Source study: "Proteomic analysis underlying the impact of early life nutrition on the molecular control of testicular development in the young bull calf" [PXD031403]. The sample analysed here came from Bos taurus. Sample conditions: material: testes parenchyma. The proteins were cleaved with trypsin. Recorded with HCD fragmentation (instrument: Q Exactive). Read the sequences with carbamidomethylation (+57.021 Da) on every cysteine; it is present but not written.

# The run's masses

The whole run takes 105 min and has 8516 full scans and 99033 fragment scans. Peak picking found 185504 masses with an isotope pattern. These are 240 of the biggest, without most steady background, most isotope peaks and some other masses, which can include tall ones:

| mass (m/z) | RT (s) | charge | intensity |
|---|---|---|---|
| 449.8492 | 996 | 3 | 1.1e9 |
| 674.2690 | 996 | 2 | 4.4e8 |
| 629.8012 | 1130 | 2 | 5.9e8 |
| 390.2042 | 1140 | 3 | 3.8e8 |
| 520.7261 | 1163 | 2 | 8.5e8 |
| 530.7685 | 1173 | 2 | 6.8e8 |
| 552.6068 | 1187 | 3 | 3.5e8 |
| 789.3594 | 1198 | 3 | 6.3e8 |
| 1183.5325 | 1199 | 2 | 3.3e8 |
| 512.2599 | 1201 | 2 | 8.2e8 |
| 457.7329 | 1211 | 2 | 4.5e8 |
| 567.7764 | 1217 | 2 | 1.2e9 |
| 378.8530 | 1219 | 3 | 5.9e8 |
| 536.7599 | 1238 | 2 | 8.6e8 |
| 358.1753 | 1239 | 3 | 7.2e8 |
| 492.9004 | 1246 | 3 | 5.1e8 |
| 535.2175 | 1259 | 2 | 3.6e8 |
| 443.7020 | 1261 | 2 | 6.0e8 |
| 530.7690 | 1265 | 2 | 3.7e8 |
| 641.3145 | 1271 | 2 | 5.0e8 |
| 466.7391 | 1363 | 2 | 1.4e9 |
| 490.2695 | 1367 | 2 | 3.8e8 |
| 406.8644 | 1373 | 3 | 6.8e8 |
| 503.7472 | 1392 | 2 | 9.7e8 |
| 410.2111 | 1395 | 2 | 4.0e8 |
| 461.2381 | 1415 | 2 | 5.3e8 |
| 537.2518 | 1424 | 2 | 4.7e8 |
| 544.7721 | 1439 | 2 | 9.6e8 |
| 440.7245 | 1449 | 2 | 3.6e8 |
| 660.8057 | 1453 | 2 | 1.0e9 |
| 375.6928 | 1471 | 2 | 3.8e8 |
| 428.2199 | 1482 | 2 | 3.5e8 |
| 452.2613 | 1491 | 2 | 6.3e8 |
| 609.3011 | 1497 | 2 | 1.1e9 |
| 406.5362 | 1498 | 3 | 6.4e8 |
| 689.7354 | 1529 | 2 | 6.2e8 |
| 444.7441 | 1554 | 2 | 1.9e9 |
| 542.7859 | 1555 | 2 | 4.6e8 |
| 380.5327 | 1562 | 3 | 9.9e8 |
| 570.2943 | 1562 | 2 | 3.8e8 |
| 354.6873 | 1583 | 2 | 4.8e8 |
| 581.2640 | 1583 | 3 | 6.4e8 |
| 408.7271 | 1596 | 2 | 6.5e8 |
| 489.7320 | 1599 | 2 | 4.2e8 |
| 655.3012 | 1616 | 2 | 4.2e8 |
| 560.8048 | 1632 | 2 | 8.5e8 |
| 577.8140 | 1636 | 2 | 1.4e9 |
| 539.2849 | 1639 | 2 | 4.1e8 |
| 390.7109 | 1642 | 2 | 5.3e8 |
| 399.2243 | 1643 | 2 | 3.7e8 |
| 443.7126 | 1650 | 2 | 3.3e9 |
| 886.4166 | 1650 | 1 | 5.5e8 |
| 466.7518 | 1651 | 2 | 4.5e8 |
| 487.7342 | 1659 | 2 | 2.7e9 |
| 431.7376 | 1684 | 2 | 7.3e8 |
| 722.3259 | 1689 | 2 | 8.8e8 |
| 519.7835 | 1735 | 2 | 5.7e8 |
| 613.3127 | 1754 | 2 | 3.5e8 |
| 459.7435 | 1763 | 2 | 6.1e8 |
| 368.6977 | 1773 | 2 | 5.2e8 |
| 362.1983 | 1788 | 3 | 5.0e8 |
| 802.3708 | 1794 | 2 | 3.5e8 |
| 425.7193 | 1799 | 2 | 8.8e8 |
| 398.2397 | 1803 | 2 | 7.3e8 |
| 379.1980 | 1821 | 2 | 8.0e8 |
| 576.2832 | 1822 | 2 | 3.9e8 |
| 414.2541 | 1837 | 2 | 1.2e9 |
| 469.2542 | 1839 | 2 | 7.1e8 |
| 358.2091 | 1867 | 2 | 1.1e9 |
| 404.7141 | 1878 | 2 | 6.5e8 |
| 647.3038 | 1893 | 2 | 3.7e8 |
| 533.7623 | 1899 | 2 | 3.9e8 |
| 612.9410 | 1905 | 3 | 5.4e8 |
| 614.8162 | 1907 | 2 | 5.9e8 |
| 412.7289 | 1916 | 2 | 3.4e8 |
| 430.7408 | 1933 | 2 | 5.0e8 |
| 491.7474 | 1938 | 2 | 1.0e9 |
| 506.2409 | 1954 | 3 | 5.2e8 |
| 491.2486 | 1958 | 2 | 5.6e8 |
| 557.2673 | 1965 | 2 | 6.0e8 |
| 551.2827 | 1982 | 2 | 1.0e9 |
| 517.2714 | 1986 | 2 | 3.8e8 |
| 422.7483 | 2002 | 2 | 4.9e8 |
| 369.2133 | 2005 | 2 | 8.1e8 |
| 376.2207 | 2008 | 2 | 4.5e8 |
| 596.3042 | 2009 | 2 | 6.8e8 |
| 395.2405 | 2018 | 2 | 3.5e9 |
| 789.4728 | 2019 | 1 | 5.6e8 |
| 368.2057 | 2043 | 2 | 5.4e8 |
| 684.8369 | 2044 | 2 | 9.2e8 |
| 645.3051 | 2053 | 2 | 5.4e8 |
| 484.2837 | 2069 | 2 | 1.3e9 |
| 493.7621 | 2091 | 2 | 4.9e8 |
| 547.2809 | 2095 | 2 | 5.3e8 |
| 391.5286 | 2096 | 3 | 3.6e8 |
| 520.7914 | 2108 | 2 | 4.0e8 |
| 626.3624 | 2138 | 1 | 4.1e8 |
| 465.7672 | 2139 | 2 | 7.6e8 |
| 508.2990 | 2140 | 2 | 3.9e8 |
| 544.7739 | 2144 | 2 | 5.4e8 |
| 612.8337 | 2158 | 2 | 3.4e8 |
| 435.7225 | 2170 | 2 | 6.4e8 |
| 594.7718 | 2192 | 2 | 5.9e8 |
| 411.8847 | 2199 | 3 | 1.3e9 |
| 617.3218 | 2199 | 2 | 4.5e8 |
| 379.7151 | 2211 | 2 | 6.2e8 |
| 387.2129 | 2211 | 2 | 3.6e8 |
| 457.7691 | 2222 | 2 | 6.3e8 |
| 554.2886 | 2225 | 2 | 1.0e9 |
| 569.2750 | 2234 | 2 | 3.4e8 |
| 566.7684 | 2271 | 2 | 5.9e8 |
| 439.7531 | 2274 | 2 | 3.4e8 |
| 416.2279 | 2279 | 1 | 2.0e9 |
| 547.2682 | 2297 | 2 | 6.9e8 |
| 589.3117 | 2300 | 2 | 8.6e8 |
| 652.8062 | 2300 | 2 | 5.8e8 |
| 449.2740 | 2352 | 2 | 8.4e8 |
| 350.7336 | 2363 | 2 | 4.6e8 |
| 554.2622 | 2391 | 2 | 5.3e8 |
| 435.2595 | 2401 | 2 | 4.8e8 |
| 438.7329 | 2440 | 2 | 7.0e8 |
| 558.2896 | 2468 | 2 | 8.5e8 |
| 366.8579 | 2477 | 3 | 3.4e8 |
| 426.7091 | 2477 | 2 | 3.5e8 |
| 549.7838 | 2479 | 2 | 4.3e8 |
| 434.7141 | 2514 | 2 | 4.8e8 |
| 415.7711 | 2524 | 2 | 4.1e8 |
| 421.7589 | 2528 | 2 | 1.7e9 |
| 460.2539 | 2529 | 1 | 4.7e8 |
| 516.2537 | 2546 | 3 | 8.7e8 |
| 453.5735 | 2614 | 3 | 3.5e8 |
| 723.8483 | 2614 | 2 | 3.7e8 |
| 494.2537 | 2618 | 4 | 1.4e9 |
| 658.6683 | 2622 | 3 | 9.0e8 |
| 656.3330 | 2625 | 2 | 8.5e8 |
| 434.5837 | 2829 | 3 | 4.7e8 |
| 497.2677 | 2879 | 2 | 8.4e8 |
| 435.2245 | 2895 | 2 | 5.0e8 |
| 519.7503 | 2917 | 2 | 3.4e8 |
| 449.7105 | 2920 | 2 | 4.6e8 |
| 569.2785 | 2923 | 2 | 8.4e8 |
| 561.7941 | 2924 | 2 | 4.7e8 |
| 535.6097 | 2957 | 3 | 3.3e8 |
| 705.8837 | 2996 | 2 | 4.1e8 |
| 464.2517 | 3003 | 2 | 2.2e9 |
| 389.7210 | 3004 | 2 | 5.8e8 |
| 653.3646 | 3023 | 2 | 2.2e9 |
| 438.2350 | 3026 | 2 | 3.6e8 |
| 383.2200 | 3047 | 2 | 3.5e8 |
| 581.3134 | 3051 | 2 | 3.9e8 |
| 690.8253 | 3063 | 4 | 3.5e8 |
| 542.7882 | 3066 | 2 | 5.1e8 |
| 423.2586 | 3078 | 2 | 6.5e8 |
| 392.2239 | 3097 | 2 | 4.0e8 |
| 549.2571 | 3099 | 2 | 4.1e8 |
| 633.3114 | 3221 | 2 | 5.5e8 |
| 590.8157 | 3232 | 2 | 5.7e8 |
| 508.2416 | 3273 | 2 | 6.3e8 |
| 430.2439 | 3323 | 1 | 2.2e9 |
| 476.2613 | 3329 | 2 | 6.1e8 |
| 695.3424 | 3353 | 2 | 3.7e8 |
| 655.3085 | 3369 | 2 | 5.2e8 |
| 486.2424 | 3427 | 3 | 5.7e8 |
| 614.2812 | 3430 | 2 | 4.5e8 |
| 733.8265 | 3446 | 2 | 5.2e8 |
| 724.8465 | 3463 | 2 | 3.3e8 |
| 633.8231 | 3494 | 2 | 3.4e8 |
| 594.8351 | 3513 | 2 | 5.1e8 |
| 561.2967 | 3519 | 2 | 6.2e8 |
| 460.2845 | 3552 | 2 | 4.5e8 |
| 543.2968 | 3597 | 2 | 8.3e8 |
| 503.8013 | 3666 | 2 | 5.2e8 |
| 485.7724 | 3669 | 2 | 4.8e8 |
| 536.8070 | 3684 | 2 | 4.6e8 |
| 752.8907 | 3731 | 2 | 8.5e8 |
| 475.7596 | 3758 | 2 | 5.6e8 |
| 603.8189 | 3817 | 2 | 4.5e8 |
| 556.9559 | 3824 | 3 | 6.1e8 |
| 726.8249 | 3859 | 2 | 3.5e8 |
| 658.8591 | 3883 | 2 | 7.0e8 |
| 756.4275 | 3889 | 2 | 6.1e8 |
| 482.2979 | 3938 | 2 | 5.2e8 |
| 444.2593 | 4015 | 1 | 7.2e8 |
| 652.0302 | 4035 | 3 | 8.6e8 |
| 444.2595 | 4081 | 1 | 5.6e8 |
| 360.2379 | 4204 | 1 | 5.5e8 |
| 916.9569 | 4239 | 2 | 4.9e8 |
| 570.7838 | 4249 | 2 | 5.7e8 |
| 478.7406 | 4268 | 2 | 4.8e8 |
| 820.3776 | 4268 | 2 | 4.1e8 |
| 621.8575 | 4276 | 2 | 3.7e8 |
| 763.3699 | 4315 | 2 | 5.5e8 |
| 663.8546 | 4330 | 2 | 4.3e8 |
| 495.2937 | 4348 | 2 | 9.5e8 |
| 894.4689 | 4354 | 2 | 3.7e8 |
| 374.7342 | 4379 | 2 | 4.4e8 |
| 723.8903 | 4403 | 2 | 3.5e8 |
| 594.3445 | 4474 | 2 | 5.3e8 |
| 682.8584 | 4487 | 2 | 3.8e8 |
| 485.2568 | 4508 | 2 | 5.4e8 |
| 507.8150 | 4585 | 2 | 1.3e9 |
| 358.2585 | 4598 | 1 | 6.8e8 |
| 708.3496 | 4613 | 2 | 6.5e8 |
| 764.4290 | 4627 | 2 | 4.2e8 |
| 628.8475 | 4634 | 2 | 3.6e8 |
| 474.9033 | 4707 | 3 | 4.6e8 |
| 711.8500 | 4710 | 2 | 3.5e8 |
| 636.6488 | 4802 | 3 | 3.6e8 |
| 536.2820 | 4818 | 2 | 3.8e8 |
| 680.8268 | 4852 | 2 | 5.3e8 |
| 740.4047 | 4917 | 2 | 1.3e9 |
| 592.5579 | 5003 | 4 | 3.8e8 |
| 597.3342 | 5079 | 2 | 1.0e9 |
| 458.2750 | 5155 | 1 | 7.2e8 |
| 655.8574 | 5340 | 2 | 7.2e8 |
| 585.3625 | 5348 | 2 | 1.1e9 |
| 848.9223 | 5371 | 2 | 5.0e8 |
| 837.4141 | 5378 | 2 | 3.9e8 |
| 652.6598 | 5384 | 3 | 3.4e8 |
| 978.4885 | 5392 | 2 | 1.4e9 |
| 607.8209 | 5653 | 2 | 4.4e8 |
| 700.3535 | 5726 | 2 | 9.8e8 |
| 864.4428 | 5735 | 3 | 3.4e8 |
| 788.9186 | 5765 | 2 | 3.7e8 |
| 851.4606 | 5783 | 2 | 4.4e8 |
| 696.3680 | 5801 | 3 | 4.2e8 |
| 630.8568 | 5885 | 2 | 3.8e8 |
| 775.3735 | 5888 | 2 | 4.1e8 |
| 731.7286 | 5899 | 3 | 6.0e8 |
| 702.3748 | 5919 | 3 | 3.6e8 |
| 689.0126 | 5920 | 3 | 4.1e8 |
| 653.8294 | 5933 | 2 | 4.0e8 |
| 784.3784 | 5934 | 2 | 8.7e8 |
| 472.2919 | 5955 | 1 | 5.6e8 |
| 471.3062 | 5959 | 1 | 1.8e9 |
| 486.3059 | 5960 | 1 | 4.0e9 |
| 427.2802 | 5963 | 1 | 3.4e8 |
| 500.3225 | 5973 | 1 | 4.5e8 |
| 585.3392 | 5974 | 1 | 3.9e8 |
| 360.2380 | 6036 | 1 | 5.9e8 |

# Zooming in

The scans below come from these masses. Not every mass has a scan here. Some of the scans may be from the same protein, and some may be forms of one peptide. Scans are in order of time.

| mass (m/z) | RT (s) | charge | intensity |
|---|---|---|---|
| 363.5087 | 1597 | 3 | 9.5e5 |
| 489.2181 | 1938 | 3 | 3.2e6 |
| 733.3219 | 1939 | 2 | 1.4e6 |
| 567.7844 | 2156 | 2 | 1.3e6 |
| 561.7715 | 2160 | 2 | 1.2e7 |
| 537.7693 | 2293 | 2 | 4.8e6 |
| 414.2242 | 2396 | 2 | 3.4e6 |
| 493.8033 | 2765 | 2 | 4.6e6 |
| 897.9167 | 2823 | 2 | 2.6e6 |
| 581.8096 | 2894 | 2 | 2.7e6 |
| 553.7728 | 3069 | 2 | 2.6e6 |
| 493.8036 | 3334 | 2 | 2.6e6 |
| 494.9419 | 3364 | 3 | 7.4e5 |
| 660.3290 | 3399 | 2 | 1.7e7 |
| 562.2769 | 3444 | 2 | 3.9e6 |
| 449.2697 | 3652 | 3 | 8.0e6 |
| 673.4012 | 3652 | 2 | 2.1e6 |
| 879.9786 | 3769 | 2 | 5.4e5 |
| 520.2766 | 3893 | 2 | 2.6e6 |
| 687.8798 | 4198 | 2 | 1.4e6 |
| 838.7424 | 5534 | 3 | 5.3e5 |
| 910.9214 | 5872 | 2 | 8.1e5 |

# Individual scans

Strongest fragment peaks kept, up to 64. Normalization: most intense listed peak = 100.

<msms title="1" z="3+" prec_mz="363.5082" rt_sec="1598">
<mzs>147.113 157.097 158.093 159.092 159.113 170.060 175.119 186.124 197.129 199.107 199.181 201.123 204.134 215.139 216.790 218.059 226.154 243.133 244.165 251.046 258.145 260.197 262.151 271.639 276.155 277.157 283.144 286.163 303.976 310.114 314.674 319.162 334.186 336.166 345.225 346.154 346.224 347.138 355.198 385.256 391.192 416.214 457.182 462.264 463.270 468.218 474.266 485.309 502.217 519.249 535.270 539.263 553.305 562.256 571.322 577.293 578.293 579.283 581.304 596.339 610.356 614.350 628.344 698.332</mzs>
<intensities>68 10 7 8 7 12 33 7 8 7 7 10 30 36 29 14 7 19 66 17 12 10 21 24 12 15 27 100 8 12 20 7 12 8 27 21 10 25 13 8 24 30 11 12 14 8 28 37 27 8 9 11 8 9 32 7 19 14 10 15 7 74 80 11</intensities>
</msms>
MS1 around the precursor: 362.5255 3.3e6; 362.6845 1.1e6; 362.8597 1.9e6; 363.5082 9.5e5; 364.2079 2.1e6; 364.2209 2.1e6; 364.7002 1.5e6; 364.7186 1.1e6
Plausible peptides:
1. DGHFLQESR	high, 90%
Protein: SYNC protein (SYNC, A8E4L9)
Peak annotations: 175.119 -> y1, 262.151 -> y2, 391.192 -> y3, 519.249 -> y4, 310.114 -> b3, 457.182 -> b4, 698.332 -> b6, 158.093 -> y1-17

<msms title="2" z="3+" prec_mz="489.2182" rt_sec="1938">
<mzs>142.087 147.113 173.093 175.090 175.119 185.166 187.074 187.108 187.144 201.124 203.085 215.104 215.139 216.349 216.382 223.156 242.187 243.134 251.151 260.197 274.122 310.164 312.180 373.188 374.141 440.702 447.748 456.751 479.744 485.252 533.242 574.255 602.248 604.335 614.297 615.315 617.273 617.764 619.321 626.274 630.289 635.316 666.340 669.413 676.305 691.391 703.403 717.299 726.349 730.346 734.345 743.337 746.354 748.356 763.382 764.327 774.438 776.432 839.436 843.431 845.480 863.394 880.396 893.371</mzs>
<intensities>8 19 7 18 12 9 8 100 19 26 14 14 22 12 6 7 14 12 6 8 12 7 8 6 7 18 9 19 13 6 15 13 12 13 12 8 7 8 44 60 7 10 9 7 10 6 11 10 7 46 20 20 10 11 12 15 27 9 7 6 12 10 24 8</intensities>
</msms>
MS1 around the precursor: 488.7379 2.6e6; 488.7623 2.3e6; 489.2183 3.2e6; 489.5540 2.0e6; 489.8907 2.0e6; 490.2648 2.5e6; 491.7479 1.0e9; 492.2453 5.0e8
Plausible peptides:
1. DVGEGQHEEFYR	very high, 99%
Protein: Heat shock protein 75 kDa, mitochondrial (TRAP1, Q2TBI4)
Peak annotations: 175.119 -> y1, 485.252 -> y3, 614.297 -> y4, 743.337 -> y5, 880.396 -> y6, 440.702 -> y6^2, 533.242 -> y8^2, 626.274 -> y10^2, 215.104 -> b2, 617.273 -> y10-18^2, 617.764 -> y10-17^2, 187.108 -> a2

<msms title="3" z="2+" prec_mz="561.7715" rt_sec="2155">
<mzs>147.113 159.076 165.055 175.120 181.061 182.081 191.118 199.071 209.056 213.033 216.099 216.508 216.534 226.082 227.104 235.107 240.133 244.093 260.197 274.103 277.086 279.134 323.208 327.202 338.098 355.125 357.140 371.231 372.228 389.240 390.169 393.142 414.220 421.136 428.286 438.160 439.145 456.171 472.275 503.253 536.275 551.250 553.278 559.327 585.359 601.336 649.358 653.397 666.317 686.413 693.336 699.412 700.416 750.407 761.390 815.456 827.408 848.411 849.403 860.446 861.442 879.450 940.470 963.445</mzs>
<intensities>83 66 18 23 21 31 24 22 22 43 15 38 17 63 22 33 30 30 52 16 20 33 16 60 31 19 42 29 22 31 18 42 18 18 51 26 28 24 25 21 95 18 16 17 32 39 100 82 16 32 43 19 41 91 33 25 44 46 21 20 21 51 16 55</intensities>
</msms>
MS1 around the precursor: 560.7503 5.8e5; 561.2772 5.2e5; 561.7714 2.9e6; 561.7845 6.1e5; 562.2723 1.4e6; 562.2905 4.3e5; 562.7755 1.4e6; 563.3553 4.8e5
Plausible peptides:
1. ENETLM(ox)ELK	very high, 99%
Protein: Tropomodulin 3 (TMOD3, A0AAA9RRS3)
Peak annotations: 147.113 -> y1, 260.197 -> y2, 389.240 -> y3, 536.275 -> y4, 649.358 -> y5, 750.407 -> y6, 879.450 -> y7, 244.093 -> b2, 371.231 -> y3-18, 472.275 -> y4-64, 585.359 -> y5-64, 686.413 -> y6-64, 815.456 -> y7-64, 861.442 -> y7-18, 226.082 -> b2-18, 355.125 -> b3-18, 456.171 -> b4-18, 216.099 -> a2, 390.169 -> int. LM(ox)E, 503.253 -> int. LM(ox)EL

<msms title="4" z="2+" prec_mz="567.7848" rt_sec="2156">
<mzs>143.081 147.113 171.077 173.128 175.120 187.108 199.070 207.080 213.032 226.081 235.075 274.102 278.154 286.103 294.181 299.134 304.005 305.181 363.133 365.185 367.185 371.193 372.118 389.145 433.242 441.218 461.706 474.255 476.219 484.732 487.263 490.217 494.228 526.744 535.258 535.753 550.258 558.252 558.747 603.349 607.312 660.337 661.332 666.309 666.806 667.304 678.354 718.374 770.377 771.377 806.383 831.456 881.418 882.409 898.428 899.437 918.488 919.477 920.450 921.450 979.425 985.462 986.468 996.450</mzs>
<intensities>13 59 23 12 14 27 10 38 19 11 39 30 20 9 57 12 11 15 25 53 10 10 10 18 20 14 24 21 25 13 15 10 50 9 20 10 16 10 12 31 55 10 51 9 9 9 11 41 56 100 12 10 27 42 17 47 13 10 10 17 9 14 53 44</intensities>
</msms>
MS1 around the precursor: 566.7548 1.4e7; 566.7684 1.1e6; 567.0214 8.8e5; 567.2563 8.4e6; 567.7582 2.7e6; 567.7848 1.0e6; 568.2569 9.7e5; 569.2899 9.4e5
Plausible peptides:
1. ESSLDGLGATGK	very high, 99%
Protein: Protein phosphatase 1 regulatory subunit 13 like (PPP1R13L, F6RNH4)
Peak annotations: 147.113 -> y1, 305.181 -> y3, 433.242 -> y5, 603.349 -> y7, 718.374 -> y8, 831.456 -> y9, 918.488 -> y10, 187.108 -> y2-17, 199.070 -> b2-18, 286.103 -> b3-18

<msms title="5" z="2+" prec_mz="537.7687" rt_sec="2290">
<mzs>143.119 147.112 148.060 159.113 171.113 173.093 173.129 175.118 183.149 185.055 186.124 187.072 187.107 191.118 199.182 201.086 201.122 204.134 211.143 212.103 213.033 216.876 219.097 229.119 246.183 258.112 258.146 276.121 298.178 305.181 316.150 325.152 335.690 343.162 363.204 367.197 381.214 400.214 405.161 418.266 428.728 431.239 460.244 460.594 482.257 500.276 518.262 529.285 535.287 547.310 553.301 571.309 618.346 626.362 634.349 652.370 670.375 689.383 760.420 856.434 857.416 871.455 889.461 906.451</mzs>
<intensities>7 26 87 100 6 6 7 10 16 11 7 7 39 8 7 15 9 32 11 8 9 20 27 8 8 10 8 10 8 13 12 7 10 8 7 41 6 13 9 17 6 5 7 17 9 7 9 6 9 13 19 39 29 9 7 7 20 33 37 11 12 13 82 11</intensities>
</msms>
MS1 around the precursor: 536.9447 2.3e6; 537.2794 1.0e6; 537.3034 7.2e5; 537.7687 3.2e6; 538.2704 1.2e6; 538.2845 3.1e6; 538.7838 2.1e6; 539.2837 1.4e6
Plausible peptides:
1. PISTTAVEGAE	very high, 99%
Protein: 26S proteasome non-ATPase regulatory subunit 5 (PSMD5, Q0P5A6)
Peak annotations: 148.060 -> y1, 219.097 -> y2, 276.121 -> y3, 405.161 -> y4, 211.143 -> b2, 298.178 -> b3, 500.276 -> b5, 571.309 -> b6, 670.375 -> b7, 856.434 -> b9, 201.086 -> y2-18, 258.112 -> y3-18, 381.214 -> b4-18, 482.257 -> b5-18, 553.301 -> b6-18, 652.370 -> b7-18, 183.149 -> a2

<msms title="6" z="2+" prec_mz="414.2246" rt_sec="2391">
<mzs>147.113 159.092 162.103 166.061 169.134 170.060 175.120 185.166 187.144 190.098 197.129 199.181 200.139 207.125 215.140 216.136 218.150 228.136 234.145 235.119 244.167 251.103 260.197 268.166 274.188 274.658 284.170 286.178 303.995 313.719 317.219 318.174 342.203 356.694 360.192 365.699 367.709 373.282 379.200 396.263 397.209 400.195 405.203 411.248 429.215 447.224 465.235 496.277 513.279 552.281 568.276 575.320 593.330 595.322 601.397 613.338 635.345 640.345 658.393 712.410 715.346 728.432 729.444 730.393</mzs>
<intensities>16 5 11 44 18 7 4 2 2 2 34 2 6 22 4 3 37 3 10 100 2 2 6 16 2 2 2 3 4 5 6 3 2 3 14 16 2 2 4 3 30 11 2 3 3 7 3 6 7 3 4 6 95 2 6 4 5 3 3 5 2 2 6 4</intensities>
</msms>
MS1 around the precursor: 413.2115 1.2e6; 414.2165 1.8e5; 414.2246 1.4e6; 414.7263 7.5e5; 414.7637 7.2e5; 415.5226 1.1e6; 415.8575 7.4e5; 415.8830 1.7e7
Plausible peptides:
1. LGEPFHK	high, 85%
2. another sequence or form	very low, 15%
Protein: a variant or close relative of Plexin-A1 (PLXNA1, E1BFR4)
Peak annotations: 147.113 -> y1, 284.170 -> y2, 397.209 -> b4, 379.200 -> b4-18

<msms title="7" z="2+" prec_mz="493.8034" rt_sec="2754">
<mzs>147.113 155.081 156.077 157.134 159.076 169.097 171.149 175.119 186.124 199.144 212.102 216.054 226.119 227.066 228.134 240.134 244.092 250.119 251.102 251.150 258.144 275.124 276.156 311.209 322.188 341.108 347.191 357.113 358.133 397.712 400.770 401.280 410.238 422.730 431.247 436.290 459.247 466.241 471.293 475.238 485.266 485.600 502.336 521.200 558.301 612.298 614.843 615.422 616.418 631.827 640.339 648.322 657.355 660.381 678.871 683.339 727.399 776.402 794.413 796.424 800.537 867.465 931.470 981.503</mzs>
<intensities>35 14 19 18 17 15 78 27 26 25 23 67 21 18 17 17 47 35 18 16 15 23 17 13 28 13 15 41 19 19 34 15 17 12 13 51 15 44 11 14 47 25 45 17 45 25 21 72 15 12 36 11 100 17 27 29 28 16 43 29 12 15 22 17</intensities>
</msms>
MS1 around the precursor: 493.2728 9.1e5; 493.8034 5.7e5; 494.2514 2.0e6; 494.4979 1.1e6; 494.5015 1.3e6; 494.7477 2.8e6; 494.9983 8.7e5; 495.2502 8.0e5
Plausible peptides:
1. LSGNLTLLR	high, 90%
Protein: Plexin-A1 (PLXNA1, E1BFR4)
Peak annotations: 175.119 -> y1, 401.280 -> y3, 502.336 -> y4, 615.422 -> y5, 258.144 -> b3, 485.266 -> b5, 240.134 -> b3-18
Further peaks fit a co-eluting peptide: DQNYPGAIAIHHPNVAEK, 4+, precursor 494.25. Ions: 147.113 -> y1, 244.092 -> b2, 276.156 -> y2, 347.191 -> y3, 358.133 -> b3, 521.200 -> b4, 657.355 -> y6, 794.413 -> y7, 931.470 -> y8

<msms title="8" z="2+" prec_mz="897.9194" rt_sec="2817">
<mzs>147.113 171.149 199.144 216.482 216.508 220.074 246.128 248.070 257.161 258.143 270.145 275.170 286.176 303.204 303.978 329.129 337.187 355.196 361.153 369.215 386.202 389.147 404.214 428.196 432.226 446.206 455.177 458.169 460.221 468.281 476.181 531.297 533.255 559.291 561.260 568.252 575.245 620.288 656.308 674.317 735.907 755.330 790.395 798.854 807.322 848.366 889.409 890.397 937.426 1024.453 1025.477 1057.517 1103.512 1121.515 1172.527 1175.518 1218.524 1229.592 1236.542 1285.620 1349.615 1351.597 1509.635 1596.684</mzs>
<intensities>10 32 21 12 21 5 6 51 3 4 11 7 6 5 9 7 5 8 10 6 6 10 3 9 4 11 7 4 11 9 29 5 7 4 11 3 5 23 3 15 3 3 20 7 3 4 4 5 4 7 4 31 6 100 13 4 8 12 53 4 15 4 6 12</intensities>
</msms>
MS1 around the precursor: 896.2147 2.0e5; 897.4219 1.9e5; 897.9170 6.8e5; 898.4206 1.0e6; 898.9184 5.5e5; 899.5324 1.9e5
Plausible peptides:
1. VVSCIDPSM(ox)GLSEEQK	very high, 99%
Protein: Isobutyryl-CoA dehydrogenase, mitochondrial (ACAD8, Q0NXR6)
Peak annotations: 147.113 -> y1, 275.170 -> y2, 404.214 -> y3, 533.255 -> y4, 620.288 -> y5, 790.395 -> y7, 937.426 -> y8, 1024.453 -> y9, 1121.515 -> y10, 561.260 -> y10^2, 1236.542 -> y11, 1349.615 -> y12, 755.330 -> y13^2, 1596.684 -> y14, 798.854 -> y14^2, 199.144 -> b2, 286.176 -> b3, 446.206 -> b4, 559.291 -> b5, 674.317 -> b6, 257.161 -> y2-18, 258.143 -> y2-17, 386.202 -> y3-18, 1057.517 -> y10-64, 1103.512 -> y10-18, 1218.524 -> y11-18, 1285.620 -> y12-64, 428.196 -> b4-18, 656.308 -> b6-18, 171.149 -> a2, 531.297 -> a5, 889.409 -> parent-17^2, 220.074 -> int. SC-28, 248.070 -> int. SC, 361.153 -> int. SCI, 389.147 -> int. CID, 460.221 -> int. VSCI, 476.181 -> int. SCID

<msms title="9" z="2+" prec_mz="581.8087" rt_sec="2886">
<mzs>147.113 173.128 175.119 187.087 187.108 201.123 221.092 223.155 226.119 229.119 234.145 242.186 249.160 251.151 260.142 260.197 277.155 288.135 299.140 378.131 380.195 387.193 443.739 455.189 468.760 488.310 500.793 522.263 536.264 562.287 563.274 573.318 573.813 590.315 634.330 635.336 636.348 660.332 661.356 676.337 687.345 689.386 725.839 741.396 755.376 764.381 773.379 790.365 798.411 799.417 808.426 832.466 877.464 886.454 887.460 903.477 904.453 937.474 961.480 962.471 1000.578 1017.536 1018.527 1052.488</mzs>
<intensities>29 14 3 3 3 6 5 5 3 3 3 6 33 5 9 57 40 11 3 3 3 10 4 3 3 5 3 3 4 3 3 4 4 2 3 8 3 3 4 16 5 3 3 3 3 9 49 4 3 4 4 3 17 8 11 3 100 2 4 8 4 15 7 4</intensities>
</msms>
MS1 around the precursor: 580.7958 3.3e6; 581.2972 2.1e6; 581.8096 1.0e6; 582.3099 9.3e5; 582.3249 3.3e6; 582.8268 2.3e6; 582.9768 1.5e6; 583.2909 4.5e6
Plausible peptides:
1. YLIPNAGDATK	very high, 99%
Protein: TBC1 domain family member 23 (TBC1D23, A0AAA9SG84)
Peak annotations: 147.113 -> y1, 562.287 -> y6, 676.337 -> y7, 773.379 -> y8, 387.193 -> y8^2, 886.454 -> y9, 443.739 -> y9^2, 277.155 -> b2, 755.376 -> y8-18, 249.160 -> a2, 455.189 -> int. PNAGD

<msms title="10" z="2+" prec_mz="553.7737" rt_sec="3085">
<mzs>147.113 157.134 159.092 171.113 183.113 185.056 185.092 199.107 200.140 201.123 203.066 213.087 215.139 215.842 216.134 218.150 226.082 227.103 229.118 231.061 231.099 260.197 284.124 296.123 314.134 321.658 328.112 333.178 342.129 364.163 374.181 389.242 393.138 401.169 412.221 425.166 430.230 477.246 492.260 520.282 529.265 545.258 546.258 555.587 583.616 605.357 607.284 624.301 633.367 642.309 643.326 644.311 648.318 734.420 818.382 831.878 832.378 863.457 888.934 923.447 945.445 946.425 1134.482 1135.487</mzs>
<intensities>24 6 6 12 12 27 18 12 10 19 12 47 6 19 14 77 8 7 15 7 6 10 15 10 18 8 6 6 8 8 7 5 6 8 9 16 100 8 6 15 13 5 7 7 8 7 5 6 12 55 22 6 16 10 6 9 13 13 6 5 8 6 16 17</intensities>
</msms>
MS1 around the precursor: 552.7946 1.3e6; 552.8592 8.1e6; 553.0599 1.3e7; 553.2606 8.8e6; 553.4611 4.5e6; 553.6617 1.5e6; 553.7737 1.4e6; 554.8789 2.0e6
Compared with scan 3, this peptide measures about 16.00 Da lighter. Shared peaks include that scan's y1, y2 and y3. Shifted by that mass: scan 3's y4 to 520.282, y5 to 633.367, y6 to 734.420, y7 to 863.457.
Plausible peptides:
1. ENETLMELK	high, 90%
Protein: Tropomodulin 3 (TMOD3, A0AAA9RRS3)
Peak annotations: 147.113 -> y1, 260.197 -> y2, 389.242 -> y3, 520.282 -> y4, 633.367 -> y5, 734.420 -> y6, 863.457 -> y7, 226.082 -> b2-18, 545.258 -> parent-17^2

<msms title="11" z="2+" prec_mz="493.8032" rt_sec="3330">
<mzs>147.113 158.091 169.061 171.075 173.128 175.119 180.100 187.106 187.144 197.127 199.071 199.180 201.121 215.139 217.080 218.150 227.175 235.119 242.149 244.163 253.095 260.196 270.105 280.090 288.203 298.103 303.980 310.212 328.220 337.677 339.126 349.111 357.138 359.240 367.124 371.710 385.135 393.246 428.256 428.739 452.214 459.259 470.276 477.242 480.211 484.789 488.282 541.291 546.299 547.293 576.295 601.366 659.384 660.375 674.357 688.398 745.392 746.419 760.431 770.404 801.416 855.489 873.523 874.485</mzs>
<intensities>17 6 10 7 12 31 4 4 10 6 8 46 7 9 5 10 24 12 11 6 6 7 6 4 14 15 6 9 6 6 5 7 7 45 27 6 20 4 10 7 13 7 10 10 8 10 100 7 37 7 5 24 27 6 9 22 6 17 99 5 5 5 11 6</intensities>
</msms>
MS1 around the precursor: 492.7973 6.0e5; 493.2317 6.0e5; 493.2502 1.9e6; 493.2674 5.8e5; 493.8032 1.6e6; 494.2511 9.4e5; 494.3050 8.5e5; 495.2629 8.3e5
Plausible peptides:
1. ILTLSQVGR	very high, 99%
Protein: 26S proteasome non-ATPase regulatory subunit 5 (PSMD5, Q0P5A6)
Peak annotations: 175.119 -> y1, 546.299 -> y5, 659.384 -> y6, 760.431 -> y7, 227.175 -> b2, 328.220 -> b3, 158.091 -> y1-17, 371.710 -> y7-18^2, 428.256 -> y8-18^2, 310.212 -> b3-18, 199.180 -> a2

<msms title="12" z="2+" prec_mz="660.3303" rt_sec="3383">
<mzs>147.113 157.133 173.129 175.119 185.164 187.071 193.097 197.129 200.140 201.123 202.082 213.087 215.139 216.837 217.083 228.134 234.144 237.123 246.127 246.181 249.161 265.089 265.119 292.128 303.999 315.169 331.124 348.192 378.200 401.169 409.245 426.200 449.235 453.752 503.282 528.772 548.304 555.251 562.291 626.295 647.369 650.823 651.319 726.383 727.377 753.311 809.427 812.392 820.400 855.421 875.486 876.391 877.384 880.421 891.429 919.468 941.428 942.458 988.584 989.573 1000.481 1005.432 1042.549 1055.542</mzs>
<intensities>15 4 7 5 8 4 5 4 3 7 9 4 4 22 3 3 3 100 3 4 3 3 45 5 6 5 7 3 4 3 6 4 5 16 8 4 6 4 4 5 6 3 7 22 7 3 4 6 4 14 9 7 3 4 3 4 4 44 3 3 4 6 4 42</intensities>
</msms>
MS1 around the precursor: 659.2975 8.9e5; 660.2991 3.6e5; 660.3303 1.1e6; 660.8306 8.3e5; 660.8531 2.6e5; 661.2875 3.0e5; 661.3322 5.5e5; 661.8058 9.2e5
Plausible peptides:
1. TYLSEGPYYVK	very high, 99%
Protein: 26S proteasome non-ATPase regulatory subunit 5 (PSMD5, Q0P5A6)
Peak annotations: 147.113 -> y1, 246.181 -> y2, 409.245 -> y3, 726.383 -> y6, 855.421 -> y7, 942.458 -> y8, 1055.542 -> y9, 265.119 -> b2, 378.200 -> b3, 237.123 -> a2, 651.319 -> parent-18^2, 173.129 -> int. LS-28, 187.071 -> int. EG, 201.123 -> int. LS, 217.083 -> int. SE, 426.200 -> int. YYV

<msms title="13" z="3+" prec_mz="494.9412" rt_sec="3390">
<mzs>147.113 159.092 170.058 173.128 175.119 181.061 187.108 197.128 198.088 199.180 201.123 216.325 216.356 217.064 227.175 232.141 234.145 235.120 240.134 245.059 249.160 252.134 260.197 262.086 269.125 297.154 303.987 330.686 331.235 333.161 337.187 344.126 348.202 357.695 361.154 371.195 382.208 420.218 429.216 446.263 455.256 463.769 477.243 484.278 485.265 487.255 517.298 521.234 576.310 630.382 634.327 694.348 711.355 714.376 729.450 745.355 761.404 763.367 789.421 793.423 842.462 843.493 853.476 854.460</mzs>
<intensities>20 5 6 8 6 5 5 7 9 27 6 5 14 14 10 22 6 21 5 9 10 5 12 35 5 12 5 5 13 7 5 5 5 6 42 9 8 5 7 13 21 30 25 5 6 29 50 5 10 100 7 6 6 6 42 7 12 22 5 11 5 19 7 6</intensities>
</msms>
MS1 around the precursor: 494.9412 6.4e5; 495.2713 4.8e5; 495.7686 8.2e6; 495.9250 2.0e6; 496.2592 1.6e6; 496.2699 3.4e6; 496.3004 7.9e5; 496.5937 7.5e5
Plausible peptides: no confident match
Several fragments fit a peptide of similar m/z: M(ox)NVLADALK, 2+, precursor 495.77. Ions: 147.113 -> y1, 260.197 -> y2, 262.086 -> b2, 331.235 -> y3, 361.154 -> b3, 446.263 -> y4, 517.298 -> y5, 630.382 -> y6, 729.450 -> y7, 843.493 -> y8

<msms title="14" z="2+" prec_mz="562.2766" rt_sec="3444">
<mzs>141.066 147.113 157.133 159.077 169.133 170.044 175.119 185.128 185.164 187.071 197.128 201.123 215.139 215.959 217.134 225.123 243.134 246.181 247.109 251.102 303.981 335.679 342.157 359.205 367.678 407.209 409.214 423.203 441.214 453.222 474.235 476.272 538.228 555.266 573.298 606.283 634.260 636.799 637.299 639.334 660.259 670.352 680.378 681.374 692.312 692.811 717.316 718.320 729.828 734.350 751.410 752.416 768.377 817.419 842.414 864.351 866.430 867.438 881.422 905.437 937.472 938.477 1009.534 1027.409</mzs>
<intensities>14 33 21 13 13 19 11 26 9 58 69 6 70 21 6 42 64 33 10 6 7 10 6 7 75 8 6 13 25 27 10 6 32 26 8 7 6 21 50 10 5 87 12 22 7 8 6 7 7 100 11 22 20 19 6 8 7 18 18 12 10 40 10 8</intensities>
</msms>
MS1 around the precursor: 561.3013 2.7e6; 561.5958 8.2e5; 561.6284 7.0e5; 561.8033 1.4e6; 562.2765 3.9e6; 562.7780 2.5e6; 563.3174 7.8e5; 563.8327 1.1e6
Plausible peptides:
1. ELFPVDTM(ox)R	very high, 99%
Protein: Isobutyryl-CoA dehydrogenase, mitochondrial (ACAD8, Q0NXR6)
Peak annotations: 175.119 -> y1, 423.203 -> y3, 538.228 -> y4, 637.299 -> y5, 734.350 -> y6, 367.678 -> y6^2, 881.422 -> y7, 441.214 -> y7^2, 243.134 -> b2, 359.205 -> y3-64, 474.235 -> y4-64, 573.298 -> y5-64, 670.352 -> y6-64, 335.679 -> y6-64^2, 817.419 -> y7-64, 409.214 -> y7-64^2, 225.123 -> b2-18, 215.139 -> a2

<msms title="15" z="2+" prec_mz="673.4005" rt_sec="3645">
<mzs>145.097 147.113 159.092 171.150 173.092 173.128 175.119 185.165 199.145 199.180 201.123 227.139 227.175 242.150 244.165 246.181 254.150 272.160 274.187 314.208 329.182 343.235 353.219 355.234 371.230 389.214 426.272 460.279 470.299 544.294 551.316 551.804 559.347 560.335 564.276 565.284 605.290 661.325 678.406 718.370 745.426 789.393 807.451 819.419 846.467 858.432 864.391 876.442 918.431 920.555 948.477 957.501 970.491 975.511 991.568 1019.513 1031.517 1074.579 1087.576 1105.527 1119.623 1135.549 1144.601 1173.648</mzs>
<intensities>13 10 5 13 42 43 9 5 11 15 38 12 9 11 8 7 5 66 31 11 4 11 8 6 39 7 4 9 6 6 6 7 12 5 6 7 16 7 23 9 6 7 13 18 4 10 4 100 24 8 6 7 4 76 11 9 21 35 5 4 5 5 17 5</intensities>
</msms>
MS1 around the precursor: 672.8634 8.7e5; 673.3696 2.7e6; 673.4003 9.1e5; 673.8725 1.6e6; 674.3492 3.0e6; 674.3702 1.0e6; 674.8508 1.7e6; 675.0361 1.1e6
Plausible peptides:
1. LLQALEPVHVAR	high, 90%
Protein: 26S proteasome non-ATPase regulatory subunit 5 (PSMD5, Q0P5A6)
Peak annotations: 175.119 -> y1, 678.406 -> y6, 807.451 -> y7, 991.568 -> y9, 1119.623 -> y10, 227.175 -> b2, 355.234 -> b3, 426.272 -> b4, 551.316 -> y10-18^2, 551.804 -> y10-17^2, 199.180 -> a2

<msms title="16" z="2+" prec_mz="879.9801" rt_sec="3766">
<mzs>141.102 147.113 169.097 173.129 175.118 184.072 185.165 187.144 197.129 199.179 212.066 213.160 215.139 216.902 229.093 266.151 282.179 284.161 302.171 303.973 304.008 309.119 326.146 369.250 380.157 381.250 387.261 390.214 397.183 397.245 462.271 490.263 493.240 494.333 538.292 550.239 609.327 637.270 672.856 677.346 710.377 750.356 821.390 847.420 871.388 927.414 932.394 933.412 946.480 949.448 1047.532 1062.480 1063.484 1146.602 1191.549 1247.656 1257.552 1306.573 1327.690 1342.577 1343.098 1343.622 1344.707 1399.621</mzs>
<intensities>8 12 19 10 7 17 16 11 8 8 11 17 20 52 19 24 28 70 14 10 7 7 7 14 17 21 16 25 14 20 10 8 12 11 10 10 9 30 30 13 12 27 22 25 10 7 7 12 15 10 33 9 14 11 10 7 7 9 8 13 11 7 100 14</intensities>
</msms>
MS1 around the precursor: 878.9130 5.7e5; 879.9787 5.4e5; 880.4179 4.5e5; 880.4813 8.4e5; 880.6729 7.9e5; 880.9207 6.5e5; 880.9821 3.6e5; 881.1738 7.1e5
Plausible peptides:
1. ITSLPTVTVTQEQVDK	very high, 99%
Protein: E3 ubiquitin-protein ligase RNF115 (RNF115, Q1RMK0)
Peak annotations: 147.113 -> y1, 847.420 -> y7, 946.480 -> y8, 1047.532 -> y9, 1146.602 -> y10, 1247.656 -> y11, 1344.707 -> y12, 672.856 -> y12^2, 215.139 -> b2, 302.171 -> b3, 1327.690 -> y12-17, 197.129 -> b2-18, 284.161 -> b3-18, 397.245 -> b4-18, 187.144 -> a2
Further peaks fit a co-eluting peptide: NNPAIVIIGNNGQIHYDHQNDGANQALSSCQR, 4+, precursor 880.42. Ions: 175.118 -> y1, 229.093 -> b2, 326.146 -> b3, 397.183 -> b4, 550.239 -> y4, 637.270 -> y5, 750.356 -> y6, 821.390 -> y7, 949.448 -> y8, 1191.549 -> y11

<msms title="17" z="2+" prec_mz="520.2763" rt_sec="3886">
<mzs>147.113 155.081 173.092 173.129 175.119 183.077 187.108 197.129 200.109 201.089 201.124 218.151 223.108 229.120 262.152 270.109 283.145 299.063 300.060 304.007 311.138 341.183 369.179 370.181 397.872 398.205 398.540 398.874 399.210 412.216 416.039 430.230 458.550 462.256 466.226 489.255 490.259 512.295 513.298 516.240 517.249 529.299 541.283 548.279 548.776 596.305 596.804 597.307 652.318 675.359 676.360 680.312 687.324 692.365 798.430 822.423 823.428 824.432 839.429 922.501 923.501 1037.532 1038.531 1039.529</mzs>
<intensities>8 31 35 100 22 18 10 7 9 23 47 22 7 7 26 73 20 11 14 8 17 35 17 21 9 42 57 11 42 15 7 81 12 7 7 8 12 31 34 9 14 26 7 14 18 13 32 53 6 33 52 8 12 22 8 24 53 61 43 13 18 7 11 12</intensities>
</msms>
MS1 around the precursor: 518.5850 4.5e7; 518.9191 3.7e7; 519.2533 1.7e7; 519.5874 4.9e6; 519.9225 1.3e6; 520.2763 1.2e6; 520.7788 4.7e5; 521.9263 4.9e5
Plausible peptides:
1. SIFYVPDAK	very high, 99%
Protein: Heat shock protein 75 kDa, mitochondrial (TRAP1, Q2TBI4)
Peak annotations: 147.113 -> y1, 218.151 -> y2, 430.230 -> y4, 529.299 -> y5, 692.365 -> y6, 839.429 -> y7, 201.124 -> b2, 412.216 -> y4-18, 173.129 -> a2

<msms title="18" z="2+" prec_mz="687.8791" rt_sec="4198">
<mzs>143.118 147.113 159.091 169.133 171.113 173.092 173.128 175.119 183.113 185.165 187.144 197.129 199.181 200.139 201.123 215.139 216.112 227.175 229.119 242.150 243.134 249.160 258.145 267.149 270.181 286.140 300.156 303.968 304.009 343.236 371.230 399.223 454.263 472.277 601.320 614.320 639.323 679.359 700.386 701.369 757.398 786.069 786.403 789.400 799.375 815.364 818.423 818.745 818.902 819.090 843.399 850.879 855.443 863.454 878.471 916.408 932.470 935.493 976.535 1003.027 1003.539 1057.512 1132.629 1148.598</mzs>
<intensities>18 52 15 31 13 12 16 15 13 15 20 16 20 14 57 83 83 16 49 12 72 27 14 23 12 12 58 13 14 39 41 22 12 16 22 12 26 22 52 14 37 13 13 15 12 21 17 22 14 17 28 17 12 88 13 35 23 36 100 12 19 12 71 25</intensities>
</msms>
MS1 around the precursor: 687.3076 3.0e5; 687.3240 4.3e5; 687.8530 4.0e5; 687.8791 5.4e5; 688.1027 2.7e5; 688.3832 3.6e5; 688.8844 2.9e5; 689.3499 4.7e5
Plausible peptides:
1. LEGVLYVEEPVK	very high, 99%
Protein: SYNC protein (SYNC, A8E4L9)
Peak annotations: 147.113 -> y1, 343.236 -> y3, 472.277 -> y4, 601.320 -> y5, 700.386 -> y6, 863.454 -> y7, 976.535 -> y8, 1132.629 -> y10, 243.134 -> b2, 300.156 -> b3, 399.223 -> b4, 454.263 -> y4-18, 215.139 -> a2, 371.230 -> a4, 679.359 -> parent-17^2, 169.133 -> int. PV-28, 197.129 -> int. PV, 201.123 -> int. VE-28, 229.119 -> int. VE, 270.181 -> int. GVL, 286.140 -> int. EGV

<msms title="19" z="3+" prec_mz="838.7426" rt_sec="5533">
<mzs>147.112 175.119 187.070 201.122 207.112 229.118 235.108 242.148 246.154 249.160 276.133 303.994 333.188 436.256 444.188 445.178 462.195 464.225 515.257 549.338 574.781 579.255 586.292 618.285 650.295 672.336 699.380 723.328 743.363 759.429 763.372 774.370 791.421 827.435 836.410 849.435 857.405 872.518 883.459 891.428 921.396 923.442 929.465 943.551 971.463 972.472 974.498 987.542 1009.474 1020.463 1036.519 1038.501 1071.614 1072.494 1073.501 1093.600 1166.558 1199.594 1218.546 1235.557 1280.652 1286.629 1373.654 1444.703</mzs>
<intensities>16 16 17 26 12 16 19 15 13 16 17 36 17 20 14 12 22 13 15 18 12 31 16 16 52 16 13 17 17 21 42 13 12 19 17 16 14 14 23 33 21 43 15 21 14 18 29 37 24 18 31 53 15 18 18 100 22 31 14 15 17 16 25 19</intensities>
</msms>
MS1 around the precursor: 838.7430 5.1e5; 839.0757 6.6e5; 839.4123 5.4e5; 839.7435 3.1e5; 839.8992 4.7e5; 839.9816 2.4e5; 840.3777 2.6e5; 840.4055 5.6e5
Plausible peptides:
1. QFGEPLANSQYLQFQLADM(ox)AAR	very high, 99%
Protein: Isobutyryl-CoA dehydrogenase, mitochondrial (ACAD8, Q0NXR6)
Peak annotations: 175.119 -> y1, 246.154 -> y2, 464.225 -> y4, 579.255 -> y5, 650.295 -> y6, 763.372 -> y7, 891.428 -> y8, 1038.501 -> y9, 1166.558 -> y10, 276.133 -> b2, 462.195 -> b4, 672.336 -> b6, 743.363 -> b7, 857.405 -> b8, 1072.494 -> b10, 1235.557 -> b11, 515.257 -> y5-64, 586.292 -> y6-64, 827.435 -> y8-64, 974.498 -> y9-64, 574.781 -> y10-18^2, 444.188 -> b4-18, 445.178 -> b4-17, 1218.546 -> b11-17, 1073.501 -> b10 M+1

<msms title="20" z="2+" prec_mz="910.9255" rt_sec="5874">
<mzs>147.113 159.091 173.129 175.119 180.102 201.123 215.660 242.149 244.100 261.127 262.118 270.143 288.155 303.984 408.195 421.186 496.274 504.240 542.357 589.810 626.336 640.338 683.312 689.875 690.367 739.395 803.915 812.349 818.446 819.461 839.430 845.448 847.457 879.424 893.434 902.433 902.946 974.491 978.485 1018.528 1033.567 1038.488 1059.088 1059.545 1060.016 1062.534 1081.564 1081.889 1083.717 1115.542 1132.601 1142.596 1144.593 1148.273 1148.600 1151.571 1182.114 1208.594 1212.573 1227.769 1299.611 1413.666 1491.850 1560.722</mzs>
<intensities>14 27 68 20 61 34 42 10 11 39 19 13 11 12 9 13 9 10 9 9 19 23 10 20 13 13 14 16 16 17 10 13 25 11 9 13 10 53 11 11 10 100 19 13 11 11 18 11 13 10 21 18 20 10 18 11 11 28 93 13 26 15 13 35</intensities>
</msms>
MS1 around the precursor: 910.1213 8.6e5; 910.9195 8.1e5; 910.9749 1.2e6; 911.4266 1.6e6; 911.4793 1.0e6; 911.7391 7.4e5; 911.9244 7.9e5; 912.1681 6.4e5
Plausible peptides:
1. LM(ox)FNSPGFVEYVMDR	very high, 99%
Protein: 26S proteasome non-ATPase regulatory subunit 5 (PSMD5, Q0P5A6)
Peak annotations: 175.119 -> y1, 421.186 -> y3, 683.312 -> y5, 812.349 -> y6, 1212.573 -> y10, 1299.611 -> y11, 1413.666 -> y12, 1560.722 -> y13, 261.127 -> b2, 408.195 -> b3

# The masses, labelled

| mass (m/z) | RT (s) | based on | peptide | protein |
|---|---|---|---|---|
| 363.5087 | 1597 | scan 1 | DGHFLQESR | SYNC |
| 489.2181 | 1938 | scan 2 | DVGEGQHEEFYR | TRAP1 |
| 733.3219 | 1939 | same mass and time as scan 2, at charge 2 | DVGEGQHEEFYR | TRAP1 |
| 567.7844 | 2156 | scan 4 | ESSLDGLGATGK | PPP1R13L |
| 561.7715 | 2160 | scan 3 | ENETLM(ox)ELK | TMOD3 |
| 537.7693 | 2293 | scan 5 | PISTTAVEGAE | PSMD5 |
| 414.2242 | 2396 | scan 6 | LGEPFHK | a variant or close relative of PLXNA1 |
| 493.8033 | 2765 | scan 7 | LSGNLTLLR | PLXNA1 |
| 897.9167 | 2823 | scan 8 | VVSCIDPSM(ox)GLSEEQK | ACAD8 |
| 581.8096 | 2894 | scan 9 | YLIPNAGDATK | TBC1D23 |
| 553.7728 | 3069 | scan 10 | ENETLMELK | TMOD3 |
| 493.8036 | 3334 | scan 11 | ILTLSQVGR | PSMD5 |
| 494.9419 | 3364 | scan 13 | not assigned | - |
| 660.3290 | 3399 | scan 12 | TYLSEGPYYVK | PSMD5 |
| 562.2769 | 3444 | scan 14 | ELFPVDTM(ox)R | ACAD8 |
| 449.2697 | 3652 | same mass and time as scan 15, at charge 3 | LLQALEPVHVAR | PSMD5 |
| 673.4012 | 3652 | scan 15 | LLQALEPVHVAR | PSMD5 |
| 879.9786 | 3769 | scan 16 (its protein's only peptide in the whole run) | ITSLPTVTVTQEQVDK | RNF115 (rests on one peptide) |
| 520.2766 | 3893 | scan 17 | SIFYVPDAK | TRAP1 |
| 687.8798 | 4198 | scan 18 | LEGVLYVEEPVK | SYNC |
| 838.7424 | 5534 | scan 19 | QFGEPLANSQYLQFQLADM(ox)AAR | ACAD8 |
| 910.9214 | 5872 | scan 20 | LM(ox)FNSPGFVEYVMDR | PSMD5 |

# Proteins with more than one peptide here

- Scans 1 and 18: 2 peptides of SYNC protein (SYNC, A8E4L9). These scans cover residues 116-127 and 312-320 of its 479 residues.
- Scans 2 and 17: 2 peptides of Heat shock protein 75 kDa, mitochondrial (TRAP1, Q2TBI4). These scans cover residues 304-315 and 340-348 of its 703 residues.
- Scans 5, 11, 12, 15 and 20: 5 peptides of 26S proteasome non-ATPase regulatory subunit 5 (PSMD5, Q0P5A6). These scans cover residues 71-82, 101-109, 429-443 and 482-503 of its 503 residues.
- Scans 6 and 7: 2 peptides of Plexin-A1 (PLXNA1, E1BFR4) or of its close relatives.
- Scans 8, 14 and 19: 3 peptides of Isobutyryl-CoA dehydrogenase, mitochondrial (ACAD8, Q0NXR6). These scans cover residues 32-47, 72-80 and 305-326 of its 416 residues.